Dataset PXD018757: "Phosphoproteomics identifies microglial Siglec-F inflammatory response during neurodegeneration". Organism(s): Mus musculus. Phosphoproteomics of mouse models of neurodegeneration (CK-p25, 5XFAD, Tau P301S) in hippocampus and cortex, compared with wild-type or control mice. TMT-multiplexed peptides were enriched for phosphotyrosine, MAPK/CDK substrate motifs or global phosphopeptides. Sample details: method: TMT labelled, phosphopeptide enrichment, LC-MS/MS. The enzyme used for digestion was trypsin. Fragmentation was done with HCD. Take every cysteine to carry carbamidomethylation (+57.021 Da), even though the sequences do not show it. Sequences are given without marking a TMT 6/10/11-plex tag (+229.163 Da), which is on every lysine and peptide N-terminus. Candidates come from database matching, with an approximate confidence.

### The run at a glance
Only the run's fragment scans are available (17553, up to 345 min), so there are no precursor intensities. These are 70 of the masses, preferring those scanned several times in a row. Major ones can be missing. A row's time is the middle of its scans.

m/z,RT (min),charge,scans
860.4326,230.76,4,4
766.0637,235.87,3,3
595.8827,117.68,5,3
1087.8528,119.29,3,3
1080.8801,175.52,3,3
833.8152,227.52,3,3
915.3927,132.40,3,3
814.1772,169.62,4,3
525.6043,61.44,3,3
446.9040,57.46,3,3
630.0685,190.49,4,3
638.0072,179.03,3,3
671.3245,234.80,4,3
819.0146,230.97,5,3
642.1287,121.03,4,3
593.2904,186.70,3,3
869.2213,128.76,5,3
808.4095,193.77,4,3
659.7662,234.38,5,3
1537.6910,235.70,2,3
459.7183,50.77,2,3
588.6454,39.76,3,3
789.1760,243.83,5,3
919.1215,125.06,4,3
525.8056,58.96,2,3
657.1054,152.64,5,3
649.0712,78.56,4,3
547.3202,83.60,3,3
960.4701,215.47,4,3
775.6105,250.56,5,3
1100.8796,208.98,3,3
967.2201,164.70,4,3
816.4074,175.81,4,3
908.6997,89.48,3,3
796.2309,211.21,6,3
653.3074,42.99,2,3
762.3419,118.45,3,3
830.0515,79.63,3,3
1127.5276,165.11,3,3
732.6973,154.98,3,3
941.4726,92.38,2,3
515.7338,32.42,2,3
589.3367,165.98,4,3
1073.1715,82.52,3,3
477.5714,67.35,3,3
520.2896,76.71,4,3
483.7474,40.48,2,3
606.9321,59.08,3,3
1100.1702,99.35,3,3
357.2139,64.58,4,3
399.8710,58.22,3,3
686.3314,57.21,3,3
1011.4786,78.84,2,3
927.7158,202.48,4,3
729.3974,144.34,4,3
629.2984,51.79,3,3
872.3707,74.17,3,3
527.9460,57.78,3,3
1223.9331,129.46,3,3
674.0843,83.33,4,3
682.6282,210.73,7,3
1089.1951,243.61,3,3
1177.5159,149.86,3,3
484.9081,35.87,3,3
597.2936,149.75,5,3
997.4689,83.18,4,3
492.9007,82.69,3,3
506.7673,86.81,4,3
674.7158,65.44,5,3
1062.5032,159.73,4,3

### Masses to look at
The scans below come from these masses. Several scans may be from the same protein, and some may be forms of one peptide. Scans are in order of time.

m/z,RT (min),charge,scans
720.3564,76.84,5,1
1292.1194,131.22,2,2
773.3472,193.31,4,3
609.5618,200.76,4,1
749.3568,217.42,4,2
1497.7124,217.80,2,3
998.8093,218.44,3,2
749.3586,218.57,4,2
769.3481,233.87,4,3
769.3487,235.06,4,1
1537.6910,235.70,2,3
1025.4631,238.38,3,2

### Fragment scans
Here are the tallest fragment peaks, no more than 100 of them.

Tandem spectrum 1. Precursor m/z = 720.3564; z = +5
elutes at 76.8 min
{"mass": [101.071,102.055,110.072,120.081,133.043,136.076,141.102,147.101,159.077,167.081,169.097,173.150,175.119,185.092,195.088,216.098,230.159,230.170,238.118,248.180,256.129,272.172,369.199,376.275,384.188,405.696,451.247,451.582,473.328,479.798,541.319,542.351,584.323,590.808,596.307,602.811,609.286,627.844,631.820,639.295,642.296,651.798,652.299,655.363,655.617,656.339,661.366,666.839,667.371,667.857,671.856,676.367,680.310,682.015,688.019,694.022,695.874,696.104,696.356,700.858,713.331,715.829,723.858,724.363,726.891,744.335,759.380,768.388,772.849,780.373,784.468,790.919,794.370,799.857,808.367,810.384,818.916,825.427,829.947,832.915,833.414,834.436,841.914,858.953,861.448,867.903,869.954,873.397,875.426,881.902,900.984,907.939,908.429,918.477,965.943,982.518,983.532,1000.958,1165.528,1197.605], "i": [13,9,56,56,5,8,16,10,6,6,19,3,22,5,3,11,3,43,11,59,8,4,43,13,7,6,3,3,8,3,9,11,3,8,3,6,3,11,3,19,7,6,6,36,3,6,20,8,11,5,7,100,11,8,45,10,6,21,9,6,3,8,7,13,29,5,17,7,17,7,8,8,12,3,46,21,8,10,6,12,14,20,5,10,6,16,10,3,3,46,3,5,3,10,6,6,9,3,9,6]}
Assignment: S(ph)LEPSENVHGAGGAFPASQTPSKPASADGHR
Match confidence: 0.95
From: Proto-oncogene tyrosine-protein kinase Src (Src, P05480)
Ion assignments:
y1+ +R	175.119
y3+ +GH	369.199
y6+ +SAD	642.296
y7+ +A	713.331
y8+ +P	810.384
y8++	405.696
y9++ +K	584.323
y10++ +S	627.844
y11++ +P	676.367
y11+++	451.247
y12++ +T	726.891
y13++ +Q	790.919
y14++ +S	834.436
y15++ +A	869.954
y16++ +P	918.477
b3+ +S(ph)LE	639.295
b8+	1165.528
b9++ +H	651.798
b10++ +G	680.310
b11++ +A	715.829
b12++ +G	744.335
b13++ +G	772.849
b14++ +A	808.367
b15++ +F	881.902
b17++ +PA	965.943
y11-NH3++	667.857
y14-H2O++	825.427
y15-NH3++	861.448
b3-H3PO4+	541.319
b9-H3PO4++	602.811
b11-H3PO4++	666.839
b13-H3PO4++	723.858
b14-H3PO4++	759.380
b14-NH3++	799.857
b15-H3PO4++	832.915
b15-NH3++	873.397
b18-NH3++	1000.958
int PA-CO	141.102
int AS	159.077
int PS-H2O	167.081
int PA	169.097
int PS	185.092
int HG	195.088
int SQ	216.098
int PAS-H2O	238.118
int PAS	256.129
int PASQ	384.188
int PSK	542.351
Imm-Q	101.071
Imm-E	102.055
Imm-H	110.072
Imm-F	120.081
intact tag	230.170
y11+++ M+1	451.582
b9++ M+1	652.299
b15-H3PO4++ M+1	833.414

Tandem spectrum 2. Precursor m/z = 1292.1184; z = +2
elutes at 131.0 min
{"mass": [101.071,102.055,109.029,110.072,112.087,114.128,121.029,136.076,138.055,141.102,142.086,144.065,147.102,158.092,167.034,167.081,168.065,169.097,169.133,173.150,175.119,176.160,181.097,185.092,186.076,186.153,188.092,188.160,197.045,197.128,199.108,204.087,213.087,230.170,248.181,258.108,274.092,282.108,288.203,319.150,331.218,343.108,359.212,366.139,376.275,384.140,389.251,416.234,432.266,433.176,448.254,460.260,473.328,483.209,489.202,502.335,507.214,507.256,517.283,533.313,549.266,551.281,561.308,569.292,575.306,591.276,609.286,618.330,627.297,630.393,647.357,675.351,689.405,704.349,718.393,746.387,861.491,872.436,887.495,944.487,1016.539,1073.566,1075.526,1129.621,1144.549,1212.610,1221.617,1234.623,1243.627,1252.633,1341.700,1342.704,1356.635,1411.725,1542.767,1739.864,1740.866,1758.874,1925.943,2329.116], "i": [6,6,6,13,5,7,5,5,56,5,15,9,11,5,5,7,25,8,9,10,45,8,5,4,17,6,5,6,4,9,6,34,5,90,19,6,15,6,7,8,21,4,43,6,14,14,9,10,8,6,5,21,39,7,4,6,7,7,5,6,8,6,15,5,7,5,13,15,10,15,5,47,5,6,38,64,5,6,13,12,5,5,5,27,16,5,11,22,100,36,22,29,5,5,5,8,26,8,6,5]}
Assignment: ETTGGAPTMS(ph)PDLEQEQLTIR
Match confidence: 0.99
From: Reticulon-3 (Rtn3, Q9ES97)
Ion assignments:
y1+ +R	175.119
y2+ +I	288.203
y3+ +T	389.251
y4+ +L	502.335
y5+ +Q	630.393
y7+ +QE	887.495
y8+ +E	1016.539
y9+ +L	1129.621
y11+ +PD	1341.700
b1+ +E	359.212
b2+ +T	460.260
b3+ +T	561.308
b4+ +G	618.330
b5+ +G	675.351
b6+ +A	746.387
b8+ +PT	944.487
b9+ +M	1075.526
y1-NH3+	158.092
y15-H3PO4+	1739.864
b10-H3PO4+	1144.549
b12-H3PO4+	1356.635
a1+	331.218
a2+	432.266
a3+	533.313
a5+	647.357
a6+	718.393
Imm-Q	101.071
Imm-E	102.055
Imm-R-NH3	112.087
intact tag	230.170
y11+ M+1	1342.704

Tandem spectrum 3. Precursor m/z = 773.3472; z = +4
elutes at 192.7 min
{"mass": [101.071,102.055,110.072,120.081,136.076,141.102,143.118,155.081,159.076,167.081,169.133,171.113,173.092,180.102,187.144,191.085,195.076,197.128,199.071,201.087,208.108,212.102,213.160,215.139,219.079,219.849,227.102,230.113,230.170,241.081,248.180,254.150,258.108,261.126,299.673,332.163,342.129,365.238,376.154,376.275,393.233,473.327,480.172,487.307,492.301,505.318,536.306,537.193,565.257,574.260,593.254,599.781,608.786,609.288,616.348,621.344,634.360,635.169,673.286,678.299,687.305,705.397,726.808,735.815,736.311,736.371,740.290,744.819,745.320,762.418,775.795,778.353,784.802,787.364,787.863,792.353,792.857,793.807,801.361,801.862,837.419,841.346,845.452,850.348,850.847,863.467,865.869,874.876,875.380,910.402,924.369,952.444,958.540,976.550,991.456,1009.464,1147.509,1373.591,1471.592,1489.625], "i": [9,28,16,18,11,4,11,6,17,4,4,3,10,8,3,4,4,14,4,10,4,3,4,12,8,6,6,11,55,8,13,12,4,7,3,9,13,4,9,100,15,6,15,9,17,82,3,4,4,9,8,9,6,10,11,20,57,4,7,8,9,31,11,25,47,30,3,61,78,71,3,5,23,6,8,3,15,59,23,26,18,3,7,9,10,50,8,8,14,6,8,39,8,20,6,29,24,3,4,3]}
Assignment: YVEDTDGS(ph)S(ph)PEDLM(ox)AVLTGAEEK
Match confidence: 0.99
From: Reticulon-3 (Rtn3, Q9ES97)
Ion assignments:
y1+ +K	376.275
y2+ +E	505.318
y3+ +E	634.360
y4+ +A	705.397
y5+ +G	762.418
y6+ +T	863.467
y7+ +L	976.550
b1+ +Y	393.233
b2+ +V	492.301
b3+ +E	621.344
b4+ +D	736.371
b5+ +T	837.419
b6+ +D	952.444
b7+ +G	1009.464
y2-H2O+	487.307
y3-H2O+	616.348
y6-H2O+	845.452
y7-H2O+	958.540
b7-H2O+	991.456
b11-H3PO4+	1471.592
a1+	365.238
int TGA-H2O	212.102
int TGA	230.113
int GAE	258.108
int LM(ox)A	332.163
int PED	342.129
int DLM(ox)	376.154
int PEDLM(ox)A	673.286
Imm-E	102.055
Imm-Y	136.076
intact tag	230.170

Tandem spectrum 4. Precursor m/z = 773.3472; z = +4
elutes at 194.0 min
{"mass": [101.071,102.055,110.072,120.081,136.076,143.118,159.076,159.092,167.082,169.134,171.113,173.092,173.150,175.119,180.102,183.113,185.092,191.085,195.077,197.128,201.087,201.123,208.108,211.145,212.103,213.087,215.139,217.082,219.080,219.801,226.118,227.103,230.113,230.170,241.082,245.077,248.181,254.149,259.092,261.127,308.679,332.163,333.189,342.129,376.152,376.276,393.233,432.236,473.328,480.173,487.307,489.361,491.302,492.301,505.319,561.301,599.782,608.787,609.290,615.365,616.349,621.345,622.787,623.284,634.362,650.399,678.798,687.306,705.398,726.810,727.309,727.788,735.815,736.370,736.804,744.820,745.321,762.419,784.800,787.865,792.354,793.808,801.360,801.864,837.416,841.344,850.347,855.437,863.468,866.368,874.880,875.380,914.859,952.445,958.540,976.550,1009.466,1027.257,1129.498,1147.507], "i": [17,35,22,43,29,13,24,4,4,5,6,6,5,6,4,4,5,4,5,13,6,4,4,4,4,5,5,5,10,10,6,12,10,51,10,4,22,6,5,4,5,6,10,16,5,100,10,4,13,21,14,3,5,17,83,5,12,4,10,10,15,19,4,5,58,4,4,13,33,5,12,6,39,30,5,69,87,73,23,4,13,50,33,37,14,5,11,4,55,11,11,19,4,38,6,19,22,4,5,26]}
The same precursor as scan 3. Shared peaks include that scan's b7+, y1+, y2+, y3+, y4+, y5+, y6+ and y7+.
Assignment: YVEDTDGS(ph)S(ph)PEDLM(ox)AVLTGAEEK
Match confidence: 0.99
From: Reticulon-3 (Rtn3, Q9ES97)
Ion assignments:
y1+ +K	376.276
y2+ +E	505.319
y3+ +E	634.362
y4+ +A	705.398
y5+ +G	762.419
y6+ +T	863.468
y6++	432.236
y7+ +L	976.550
b1+ +Y	393.233
b2+ +V	492.301
b3+ +E	621.345
b4+ +D	736.370
b5+ +T	837.416
b6+ +D	952.445
b7+ +G	1009.466
y2-H2O+	487.307
y3-H2O+	616.349
y3-H2O++	308.679
y7-H2O+	958.540
int TGA-H2O	212.103
int TGA	230.113
int LM(ox)A	332.163
int PED	342.129
int DLM(ox)	376.152
Imm-E	102.055
Imm-Y	136.076
intact tag	230.170

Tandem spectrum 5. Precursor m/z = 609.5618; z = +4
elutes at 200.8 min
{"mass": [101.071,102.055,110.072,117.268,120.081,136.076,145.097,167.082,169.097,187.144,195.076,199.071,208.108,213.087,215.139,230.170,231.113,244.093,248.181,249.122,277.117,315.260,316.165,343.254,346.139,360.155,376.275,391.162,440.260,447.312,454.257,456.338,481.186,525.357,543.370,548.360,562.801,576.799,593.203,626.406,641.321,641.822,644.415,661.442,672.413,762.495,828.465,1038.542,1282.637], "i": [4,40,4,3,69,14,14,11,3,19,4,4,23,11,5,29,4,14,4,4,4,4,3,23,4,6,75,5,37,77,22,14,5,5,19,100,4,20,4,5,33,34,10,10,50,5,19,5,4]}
Assignment: LISESS(ph)PMNEFETLTAK
Match confidence: 0.80
Alternatives: LISES(ph)SPMNEFETLTAK (0.20)
From: Kinesin-like protein KIF21A (Kif21a, Q9QXL2)
Ion assignments (first sequence):
y1+ +K	376.275
y2+ +A	447.312
y3+ +T	548.360
y4+ +L	661.442
y5+ +T	762.495
b1+ +L	343.254
b2+ +I	456.338
b3+ +S	543.370
b4+ +E	672.413
y4-NH3+	644.415
b3-H2O+	525.357
b6-H3PO4+	828.465
a1+	315.260
int TL-CO	187.144
int TL	215.139
int NE	244.093
int EF-CO	249.122
int EF	277.117
int NEF	391.162
Imm-E	102.055
Imm-F	120.081
intact tag	230.170

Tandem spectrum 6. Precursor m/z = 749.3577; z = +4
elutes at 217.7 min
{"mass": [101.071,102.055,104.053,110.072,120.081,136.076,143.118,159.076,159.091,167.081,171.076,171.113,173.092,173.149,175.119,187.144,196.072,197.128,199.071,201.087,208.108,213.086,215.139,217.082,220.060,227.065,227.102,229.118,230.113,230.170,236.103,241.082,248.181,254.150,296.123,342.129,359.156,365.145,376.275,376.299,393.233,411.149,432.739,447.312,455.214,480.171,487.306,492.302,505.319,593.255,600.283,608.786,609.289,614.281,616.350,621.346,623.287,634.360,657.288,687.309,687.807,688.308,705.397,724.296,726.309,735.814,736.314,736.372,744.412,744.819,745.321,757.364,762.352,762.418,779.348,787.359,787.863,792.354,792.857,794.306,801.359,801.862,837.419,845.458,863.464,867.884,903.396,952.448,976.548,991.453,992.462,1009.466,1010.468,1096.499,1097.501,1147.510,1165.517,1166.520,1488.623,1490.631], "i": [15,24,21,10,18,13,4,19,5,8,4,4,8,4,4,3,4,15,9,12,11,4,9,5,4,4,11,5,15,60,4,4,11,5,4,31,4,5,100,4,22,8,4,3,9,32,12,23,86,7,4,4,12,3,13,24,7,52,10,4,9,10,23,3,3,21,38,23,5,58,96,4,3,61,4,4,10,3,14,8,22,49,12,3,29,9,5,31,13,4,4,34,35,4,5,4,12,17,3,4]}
Compared with scan 3, the neutral mass is about 95.96 Da lighter. Recurring here: that scan's b7+, y1+, y2+, y3+, y4+, y5+, y6+ and y7+.
Assignment: YVEDTDGSS(ph)PEDLMAVLTGAEEK
Match confidence: 0.98
From: Reticulon-3 (Rtn3, Q9ES97)
Ion assignments:
y1+ +K	376.275
y2+ +E	505.319
y3+ +E	634.360
y4+ +A	705.397
y5+ +G	762.418
y6+ +T	863.464
y7+ +L	976.548
b1+ +Y	393.233
b2+ +V	492.302
b3+ +E	621.346
b4+ +D	736.372
b5+ +T	837.419
b6+ +D	952.448
b7+ +G	1009.466
b8+ +S	1096.499
y2-H2O+	487.306
y3-H2O+	616.350
y5-H2O+	744.412
y6-H2O+	845.458
b7-H2O+	991.453
b9-H3PO4+	1165.517
int AV-CO	143.118
int TG	159.076
int AV	171.113
int AE-CO	173.092
int LT-CO	187.144
int LT-H2O	197.128
int DT-H2O	199.071
int AE	201.087
int LT	215.139
int DT	217.082
int PE	227.102
int VE	229.118
int TGA	230.113
int PED	342.129
int TGAE	359.156
int PEDL	455.214
int PEDLMA	657.288
Imm-E	102.055
Imm-M	104.053
Imm-Y	136.076
intact tag	230.170
b7-H2O+ M+1	992.462
b7+ M+1	1010.468
b8+ M+1	1097.501

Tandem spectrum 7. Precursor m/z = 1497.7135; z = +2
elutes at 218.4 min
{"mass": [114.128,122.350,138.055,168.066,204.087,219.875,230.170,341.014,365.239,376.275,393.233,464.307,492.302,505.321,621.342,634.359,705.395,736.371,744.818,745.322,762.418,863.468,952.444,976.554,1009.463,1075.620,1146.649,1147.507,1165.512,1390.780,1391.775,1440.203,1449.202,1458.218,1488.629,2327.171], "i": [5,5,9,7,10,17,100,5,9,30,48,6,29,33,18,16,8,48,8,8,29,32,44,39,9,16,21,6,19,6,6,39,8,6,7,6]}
The same neutral mass as scan 6, at another charge. The peaks in common include that scan's b7+, y1+, y2+, y3+, y4+, y5+, y6+ and y7+.
Assignment: YVEDTDGSS(ph)PEDLMAVLTGAEEK
Match confidence: 0.70
Alternatives: YVEDTDGS(ph)SPEDLMAVLTGAEEK (0.25)
From: Reticulon-3 (Rtn3, Q9ES97)
Ion assignments (first sequence):
y1+ +K	376.275
y2+ +E	505.321
y3+ +E	634.359
y4+ +A	705.395
y5+ +G	762.418
y6+ +T	863.468
y7+ +L	976.554
y8+ +V	1075.620
y9+ +A	1146.649
y11+ +LM	1390.780
b1+ +Y	393.233
b2+ +V	492.302
b3+ +E	621.342
b4+ +D	736.371
b6+ +TD	952.444
b7+ +G	1009.463
b9-H3PO4+	1165.512
a1+	365.239
a2+	464.307
intact tag	230.170
y11+ M+1	1391.775

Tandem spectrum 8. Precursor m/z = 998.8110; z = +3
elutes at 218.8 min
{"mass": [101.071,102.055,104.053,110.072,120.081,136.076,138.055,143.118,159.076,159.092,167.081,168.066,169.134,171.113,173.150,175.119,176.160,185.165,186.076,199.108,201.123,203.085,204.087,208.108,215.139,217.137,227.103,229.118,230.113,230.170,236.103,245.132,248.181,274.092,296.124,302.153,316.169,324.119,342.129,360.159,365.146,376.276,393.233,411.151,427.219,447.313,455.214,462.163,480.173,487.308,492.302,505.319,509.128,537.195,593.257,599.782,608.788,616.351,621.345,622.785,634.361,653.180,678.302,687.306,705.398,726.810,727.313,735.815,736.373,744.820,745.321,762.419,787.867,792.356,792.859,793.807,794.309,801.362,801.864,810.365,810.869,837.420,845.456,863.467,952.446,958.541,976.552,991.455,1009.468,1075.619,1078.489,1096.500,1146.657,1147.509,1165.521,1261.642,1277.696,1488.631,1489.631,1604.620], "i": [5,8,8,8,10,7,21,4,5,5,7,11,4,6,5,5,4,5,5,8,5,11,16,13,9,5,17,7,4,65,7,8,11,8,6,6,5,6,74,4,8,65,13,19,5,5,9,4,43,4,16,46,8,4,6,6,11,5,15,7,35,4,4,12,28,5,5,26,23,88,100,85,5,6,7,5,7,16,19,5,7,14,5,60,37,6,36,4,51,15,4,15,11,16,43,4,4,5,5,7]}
The same neutral mass as scan 6, at another charge. Shared peaks include scan 6's b8+, y1+, y2+, y3+, y4+, y5+, y6+ and y7+.
Assignment: YVEDTDGSS(ph)PEDLMAVLTGAEEK
Match confidence: 0.98
From: Reticulon-3 (Rtn3, Q9ES97)
Ion assignments:
y1+ +K	376.276
y2+ +E	505.319
y3+ +E	634.361
y4+ +A	705.398
y5+ +G	762.419
y6+ +T	863.467
y7+ +L	976.552
y8+ +V	1075.619
y9+ +A	1146.657
y10+ +M	1277.696
b1+ +Y	393.233
b2+ +V	492.302
b3+ +E	621.345
b4+ +D	736.373
b5+ +T	837.420
b6+ +D	952.446
b7+ +G	1009.468
b8+ +S	1096.500
b12+	1604.620
y2-H2O+	487.308
y3-H2O+	616.351
y6-H2O+	845.456
y7-H2O+	958.541
b7-H2O+	991.455
b8-H2O+	1078.489
b9-H3PO4+	1165.521
int AV-CO	143.118
int TG	159.076
int AV	171.113
int PE-CO	199.108
int VE-CO	201.123
int MA	203.085
int LT	215.139
int LM-CO	217.137
int PE	227.103
int VE	229.118
int TGA	230.113
int LM	245.132
int MAV	302.153
int LMA	316.169
int PED-H2O	324.119
int PED	342.129
int DLM	360.159
int PEDL	455.214
int S(ph)PED	509.128
Imm-E	102.055
Imm-M	104.053
Imm-Y	136.076
intact tag	230.170

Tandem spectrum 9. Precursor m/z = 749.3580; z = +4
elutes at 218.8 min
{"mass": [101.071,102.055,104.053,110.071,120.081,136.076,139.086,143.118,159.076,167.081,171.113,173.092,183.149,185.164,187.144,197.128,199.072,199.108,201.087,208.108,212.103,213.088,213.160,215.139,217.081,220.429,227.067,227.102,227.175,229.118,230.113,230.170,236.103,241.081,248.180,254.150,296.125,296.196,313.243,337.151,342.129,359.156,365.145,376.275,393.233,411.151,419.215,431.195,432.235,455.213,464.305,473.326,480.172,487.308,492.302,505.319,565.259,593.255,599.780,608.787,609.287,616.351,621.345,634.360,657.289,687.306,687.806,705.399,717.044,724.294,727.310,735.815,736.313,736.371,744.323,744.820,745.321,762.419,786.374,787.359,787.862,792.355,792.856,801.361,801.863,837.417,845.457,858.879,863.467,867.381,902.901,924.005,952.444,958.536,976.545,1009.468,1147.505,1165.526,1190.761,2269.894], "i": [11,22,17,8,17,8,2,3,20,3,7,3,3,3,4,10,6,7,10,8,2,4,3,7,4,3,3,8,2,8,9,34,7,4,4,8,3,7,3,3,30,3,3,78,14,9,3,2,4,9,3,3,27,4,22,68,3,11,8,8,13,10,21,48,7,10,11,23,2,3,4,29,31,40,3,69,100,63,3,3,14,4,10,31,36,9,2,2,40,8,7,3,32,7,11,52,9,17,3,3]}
The same precursor as scan 6. The peaks in common include scan 6's b7+, y1+, y2+, y3+, y4+, y5+, y6+ and y7+.
Assignment: YVEDTDGSS(ph)PEDLMAVLTGAEEK
Match confidence: 0.85
Alternatives: YVEDTDGS(ph)SPEDLMAVLTGAEEK (0.10)
From: Reticulon-3 (Rtn3, Q9ES97)
Ion assignments (first sequence):
y1+ +K	376.275
y2+ +E	505.319
y3+ +E	634.360
y4+ +A	705.399
y5+ +G	762.419
y6+ +T	863.467
y6++	432.235
y7+ +L	976.545
b1+ +Y	393.233
b2+ +V	492.302
b3+ +E	621.345
b4+ +D	736.371
b5+ +T	837.417
b6+ +D	952.444
b7+ +G	1009.468
y2-H2O+	487.308
y3-H2O+	616.351
y6-H2O+	845.457
y7-H2O+	958.536
b9-H3PO4+	1165.526
a2+	464.305
int AV-CO	143.118
int TG	159.076
int AV	171.113
int AE-CO	173.092
int VL-CO	185.164
int LT-CO	187.144
int LT-H2O	197.128
int DT-H2O	199.072
int PE-CO	199.108
int AE	201.087
int TGA-H2O	212.103
int VL	213.160
int LT	215.139
int DT	217.081
int PE	227.102
int VE	229.118
int TGA	230.113
int PED	342.129
int TGAE	359.156
int DLMA	431.195
int PEDL	455.213
int PEDLMA	657.289
Imm-E	102.055
Imm-M	104.053
Imm-Y	136.076
intact tag	230.170

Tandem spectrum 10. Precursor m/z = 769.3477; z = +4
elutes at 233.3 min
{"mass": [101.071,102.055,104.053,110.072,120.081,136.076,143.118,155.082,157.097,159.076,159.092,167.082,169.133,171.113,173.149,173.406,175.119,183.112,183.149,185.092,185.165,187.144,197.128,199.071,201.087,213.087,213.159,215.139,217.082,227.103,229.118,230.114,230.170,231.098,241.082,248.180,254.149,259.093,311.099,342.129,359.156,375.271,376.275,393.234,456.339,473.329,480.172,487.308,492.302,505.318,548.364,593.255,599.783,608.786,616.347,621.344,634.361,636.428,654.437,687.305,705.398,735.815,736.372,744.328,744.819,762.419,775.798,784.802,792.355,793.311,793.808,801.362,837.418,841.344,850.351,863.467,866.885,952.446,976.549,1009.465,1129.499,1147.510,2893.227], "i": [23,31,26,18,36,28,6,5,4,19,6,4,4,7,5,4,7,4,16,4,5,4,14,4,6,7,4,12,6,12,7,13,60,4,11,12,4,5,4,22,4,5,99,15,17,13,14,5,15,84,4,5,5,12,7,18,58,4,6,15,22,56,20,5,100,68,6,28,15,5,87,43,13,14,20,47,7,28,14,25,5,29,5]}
Against scan 8, this peptide measures about 79.95 Da heavier. Recurring here: that scan's b7+, y1+, y2+, y3+, y4+, y5+, y6+ and y7+.
Assignment: YVEDTDGS(ph)S(ph)PEDLMAVLTGAEEK
Match confidence: 0.99
From: Reticulon-3 (Rtn3, Q9ES97)
Ion assignments:
y1+ +K	376.275
y2+ +E	505.318
y3+ +E	634.361
y4+ +A	705.398
y5+ +G	762.419
y6+ +T	863.467
y7+ +L	976.549
b1+ +Y	393.234
b2+ +V	492.302
b3+ +E	621.344
b4+ +D	736.372
b5+ +T	837.418
b6+ +D	952.446
b7+ +G	1009.465
y2-H2O+	487.308
y3-H2O+	616.347
int TGA	230.114
int PED	342.129
int TGAE	359.156
Imm-E	102.055
Imm-M	104.053
Imm-Y	136.076
intact tag	230.170

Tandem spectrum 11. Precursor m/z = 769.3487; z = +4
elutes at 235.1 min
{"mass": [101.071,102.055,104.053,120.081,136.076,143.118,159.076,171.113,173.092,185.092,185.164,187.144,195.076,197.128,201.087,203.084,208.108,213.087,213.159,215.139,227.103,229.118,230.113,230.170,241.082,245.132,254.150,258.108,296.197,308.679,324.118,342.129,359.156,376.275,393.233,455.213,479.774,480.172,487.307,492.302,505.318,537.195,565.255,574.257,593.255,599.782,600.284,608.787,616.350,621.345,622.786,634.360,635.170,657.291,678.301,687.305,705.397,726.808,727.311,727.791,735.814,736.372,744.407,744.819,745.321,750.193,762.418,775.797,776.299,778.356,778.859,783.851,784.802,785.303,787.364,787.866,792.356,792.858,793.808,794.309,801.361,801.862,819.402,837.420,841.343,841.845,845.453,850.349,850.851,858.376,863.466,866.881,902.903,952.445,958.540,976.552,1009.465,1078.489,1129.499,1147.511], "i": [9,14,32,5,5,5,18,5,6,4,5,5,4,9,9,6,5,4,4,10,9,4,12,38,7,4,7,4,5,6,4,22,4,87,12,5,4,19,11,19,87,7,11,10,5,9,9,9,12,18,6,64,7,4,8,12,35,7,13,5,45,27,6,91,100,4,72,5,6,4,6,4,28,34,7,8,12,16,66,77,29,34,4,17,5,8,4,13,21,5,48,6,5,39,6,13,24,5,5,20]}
The same precursor as scan 10, but 2 min later. Recurring here: scan 10's b7+, y1+, y2+, y3+, y4+, y5+, y6+ and y7+.
Assignment: YVEDTDGS(ph)S(ph)PEDLMAVLTGAEEK
Match confidence: 0.99
From: Reticulon-3 (Rtn3, Q9ES97)
Ion assignments:
y1+ +K	376.275
y2+ +E	505.318
y3+ +E	634.360
y4+ +A	705.397
y5+ +G	762.418
y6+ +T	863.466
y7+ +L	976.552
b1+ +Y	393.233
b2+ +V	492.302
b3+ +E	621.345
b4+ +D	736.372
b5+ +T	837.420
b6+ +D	952.445
b7+ +G	1009.465
y2-H2O+	487.307
y3-H2O+	616.350
y3-H2O++	308.679
y5-H2O+	744.407
y6-H2O+	845.453
y7-H2O+	958.540
y7-H2O++	479.774
b5-H2O+	819.402
b8-H3PO4+	1078.489
int TGA	230.113
int GAE	258.108
int PED-H2O	324.118
int PED	342.129
int TGAE	359.156
int PEDL	455.213
int PEDLMA	657.291
Imm-E	102.055
Imm-M	104.053
Imm-Y	136.076
intact tag	230.170

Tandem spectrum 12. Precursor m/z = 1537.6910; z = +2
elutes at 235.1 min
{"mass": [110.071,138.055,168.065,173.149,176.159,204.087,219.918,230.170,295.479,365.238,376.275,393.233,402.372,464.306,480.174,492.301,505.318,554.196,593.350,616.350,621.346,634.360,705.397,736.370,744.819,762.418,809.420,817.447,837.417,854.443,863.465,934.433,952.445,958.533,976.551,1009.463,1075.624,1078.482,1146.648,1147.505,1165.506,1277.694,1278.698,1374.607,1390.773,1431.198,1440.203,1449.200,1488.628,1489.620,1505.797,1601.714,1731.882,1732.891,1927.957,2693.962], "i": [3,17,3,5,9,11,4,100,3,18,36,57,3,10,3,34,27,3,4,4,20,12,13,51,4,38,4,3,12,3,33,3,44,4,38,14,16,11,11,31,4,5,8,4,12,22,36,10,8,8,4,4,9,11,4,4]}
Same neutral mass as scan 11, in a different charge state and at about the same time. Recurring here: that scan's b7+, y1+, y2+, y3+, y4+, y5+, y6+ and y7+.
Assignment: YVEDTDGS(ph)S(ph)PEDLMAVLTGAEEK
Match confidence: 0.99
From: Reticulon-3 (Rtn3, Q9ES97)
Ion assignments:
y1+ +K	376.275
y2+ +E	505.318
y3+ +E	634.360
y4+ +A	705.397
y5+ +G	762.418
y6+ +T	863.465
y7+ +L	976.551
y8+ +V	1075.624
y9+ +A	1146.648
y10+ +M	1277.694
y11+ +L	1390.773
y12+ +D	1505.797
b1+ +Y	393.233
b2+ +V	492.301
b3+ +E	621.346
b4+ +D	736.370
b5+ +T	837.417
b6+ +D	952.445
b7+ +G	1009.463
y3-H2O+	616.350
y7-H2O+	958.533
y13-NH3++	809.420
b6-H2O+	934.433
b8-H3PO4+	1078.482
a1+	365.238
a2+	464.306
a3+	593.350
intact tag	230.170

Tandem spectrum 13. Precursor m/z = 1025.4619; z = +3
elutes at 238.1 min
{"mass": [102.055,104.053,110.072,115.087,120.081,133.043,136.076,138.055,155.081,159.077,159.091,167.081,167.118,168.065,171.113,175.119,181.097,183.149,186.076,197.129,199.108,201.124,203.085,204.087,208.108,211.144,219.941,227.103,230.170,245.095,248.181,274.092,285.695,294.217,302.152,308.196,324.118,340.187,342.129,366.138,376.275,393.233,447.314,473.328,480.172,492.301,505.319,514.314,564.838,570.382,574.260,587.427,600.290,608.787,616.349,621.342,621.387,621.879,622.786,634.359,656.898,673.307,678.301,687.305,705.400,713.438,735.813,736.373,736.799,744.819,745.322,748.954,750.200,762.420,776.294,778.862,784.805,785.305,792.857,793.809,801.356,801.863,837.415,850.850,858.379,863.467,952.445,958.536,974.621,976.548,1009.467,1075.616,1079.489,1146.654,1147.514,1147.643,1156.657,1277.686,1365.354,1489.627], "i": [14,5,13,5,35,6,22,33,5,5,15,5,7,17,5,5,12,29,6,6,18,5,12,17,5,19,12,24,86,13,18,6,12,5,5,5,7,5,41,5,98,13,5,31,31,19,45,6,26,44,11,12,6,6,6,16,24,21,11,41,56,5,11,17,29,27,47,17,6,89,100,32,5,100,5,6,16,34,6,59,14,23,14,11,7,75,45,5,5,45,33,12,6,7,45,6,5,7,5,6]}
Same neutral mass as scan 11, in a different charge state, but 3 min later. Shared peaks include that scan's b7+, y1+, y2+, y3+, y4+, y5+, y6+ and y7+.
Assignment: YVEDTDGS(ph)S(ph)PEDLMAVLTGAEEK
Match confidence: 0.99
From: Reticulon-3 (Rtn3, Q9ES97)
Ion assignments:
y1+ +K	376.275
y2+ +E	505.319
y3+ +E	634.359
y4+ +A	705.400
y5+ +G	762.420
y6+ +T	863.467
y7+ +L	976.548
y8+ +V	1075.616
y9+ +A	1146.654
y10+ +M	1277.686
b1+ +Y	393.233
b2+ +V	492.301
b3+ +E	621.342
b4+ +D	736.373
b5+ +T	837.415
b6+ +D	952.445
b7+ +G	1009.467
y3-H2O+	616.349
y7-H2O+	958.536
int MAV	302.152
int PED-H2O	324.118
int PED	342.129
Imm-E	102.055
Imm-M	104.053
Imm-Y	136.076
intact tag	230.170

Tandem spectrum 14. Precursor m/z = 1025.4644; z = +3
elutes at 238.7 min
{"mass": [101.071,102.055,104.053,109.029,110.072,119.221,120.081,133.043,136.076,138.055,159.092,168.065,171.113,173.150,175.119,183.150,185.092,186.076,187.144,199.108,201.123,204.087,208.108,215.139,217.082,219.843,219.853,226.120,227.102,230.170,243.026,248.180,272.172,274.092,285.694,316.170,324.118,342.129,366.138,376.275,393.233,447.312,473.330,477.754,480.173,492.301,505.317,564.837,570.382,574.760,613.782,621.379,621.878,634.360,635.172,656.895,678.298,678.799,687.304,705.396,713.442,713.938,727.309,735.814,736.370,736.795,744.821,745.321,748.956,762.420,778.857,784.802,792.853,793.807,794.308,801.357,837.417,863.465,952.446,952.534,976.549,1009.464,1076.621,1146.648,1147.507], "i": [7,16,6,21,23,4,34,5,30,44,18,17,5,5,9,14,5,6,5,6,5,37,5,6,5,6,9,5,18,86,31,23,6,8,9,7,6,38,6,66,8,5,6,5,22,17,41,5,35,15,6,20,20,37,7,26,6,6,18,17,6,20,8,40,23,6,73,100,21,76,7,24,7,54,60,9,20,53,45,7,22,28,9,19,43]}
Same neutral mass as scan 12, in a different charge state, but 4 min later. The peaks in common include scan 12's y1+, y2+, y3+, y4+, y5+, y6+, y7+ and y9+.
Assignment: YVEDTDGS(ph)S(ph)PEDLMAVLTGAEEK
Match confidence: 0.99
From: Reticulon-3 (Rtn3, Q9ES97)
Ion assignments:
y1+ +K	376.275
y2+ +E	505.317
y3+ +E	634.360
y4+ +A	705.396
y5+ +G	762.420
y6+ +T	863.465
y7+ +L	976.549
y9+ +AV	1146.648
b1+ +Y	393.233
b2+ +V	492.301
b4+ +ED	736.370
b5+ +T	837.417
b6+ +D	952.446
b7+ +G	1009.464
int LMA	316.170
int PED-H2O	324.118
int PED	342.129
Imm-E	102.055
Imm-M	104.053
Imm-Y	136.076
intact tag	230.170

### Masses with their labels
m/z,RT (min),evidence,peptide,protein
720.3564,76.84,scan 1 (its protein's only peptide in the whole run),S(ph)LEPSENVHGAGGAFPASQTPSKPASADGHR,Src (rests on one peptide)
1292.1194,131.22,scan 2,ETTGGAPTMS(ph)PDLEQEQLTIR,Rtn3
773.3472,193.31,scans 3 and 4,YVEDTDGS(ph)S(ph)PEDLM(ox)AVLTGAEEK,Rtn3
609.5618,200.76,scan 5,LISESS(ph)PMNEFETLTAK (site uncertain),Kif21a
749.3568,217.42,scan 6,YVEDTDGSS(ph)PEDLMAVLTGAEEK,Rtn3
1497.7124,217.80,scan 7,YVEDTDGSS(ph)PEDLMAVLTGAEEK (site uncertain),Rtn3
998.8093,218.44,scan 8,YVEDTDGSS(ph)PEDLMAVLTGAEEK,Rtn3
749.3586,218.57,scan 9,YVEDTDGSS(ph)PEDLMAVLTGAEEK (site uncertain),Rtn3
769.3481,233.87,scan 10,YVEDTDGS(ph)S(ph)PEDLMAVLTGAEEK,Rtn3
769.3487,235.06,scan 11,YVEDTDGS(ph)S(ph)PEDLMAVLTGAEEK,Rtn3
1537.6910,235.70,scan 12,YVEDTDGS(ph)S(ph)PEDLMAVLTGAEEK,Rtn3
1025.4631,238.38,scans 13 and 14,YVEDTDGS(ph)S(ph)PEDLMAVLTGAEEK,Rtn3

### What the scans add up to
- Scans 2, 3, 4, 6, 7, 8, 9, 10, 11, 12, 13 and 14: 2 peptides of Reticulon-3 (Rtn3, Q9ES97). These scans cover residues 589-611 and 664-684 of its 964 residues.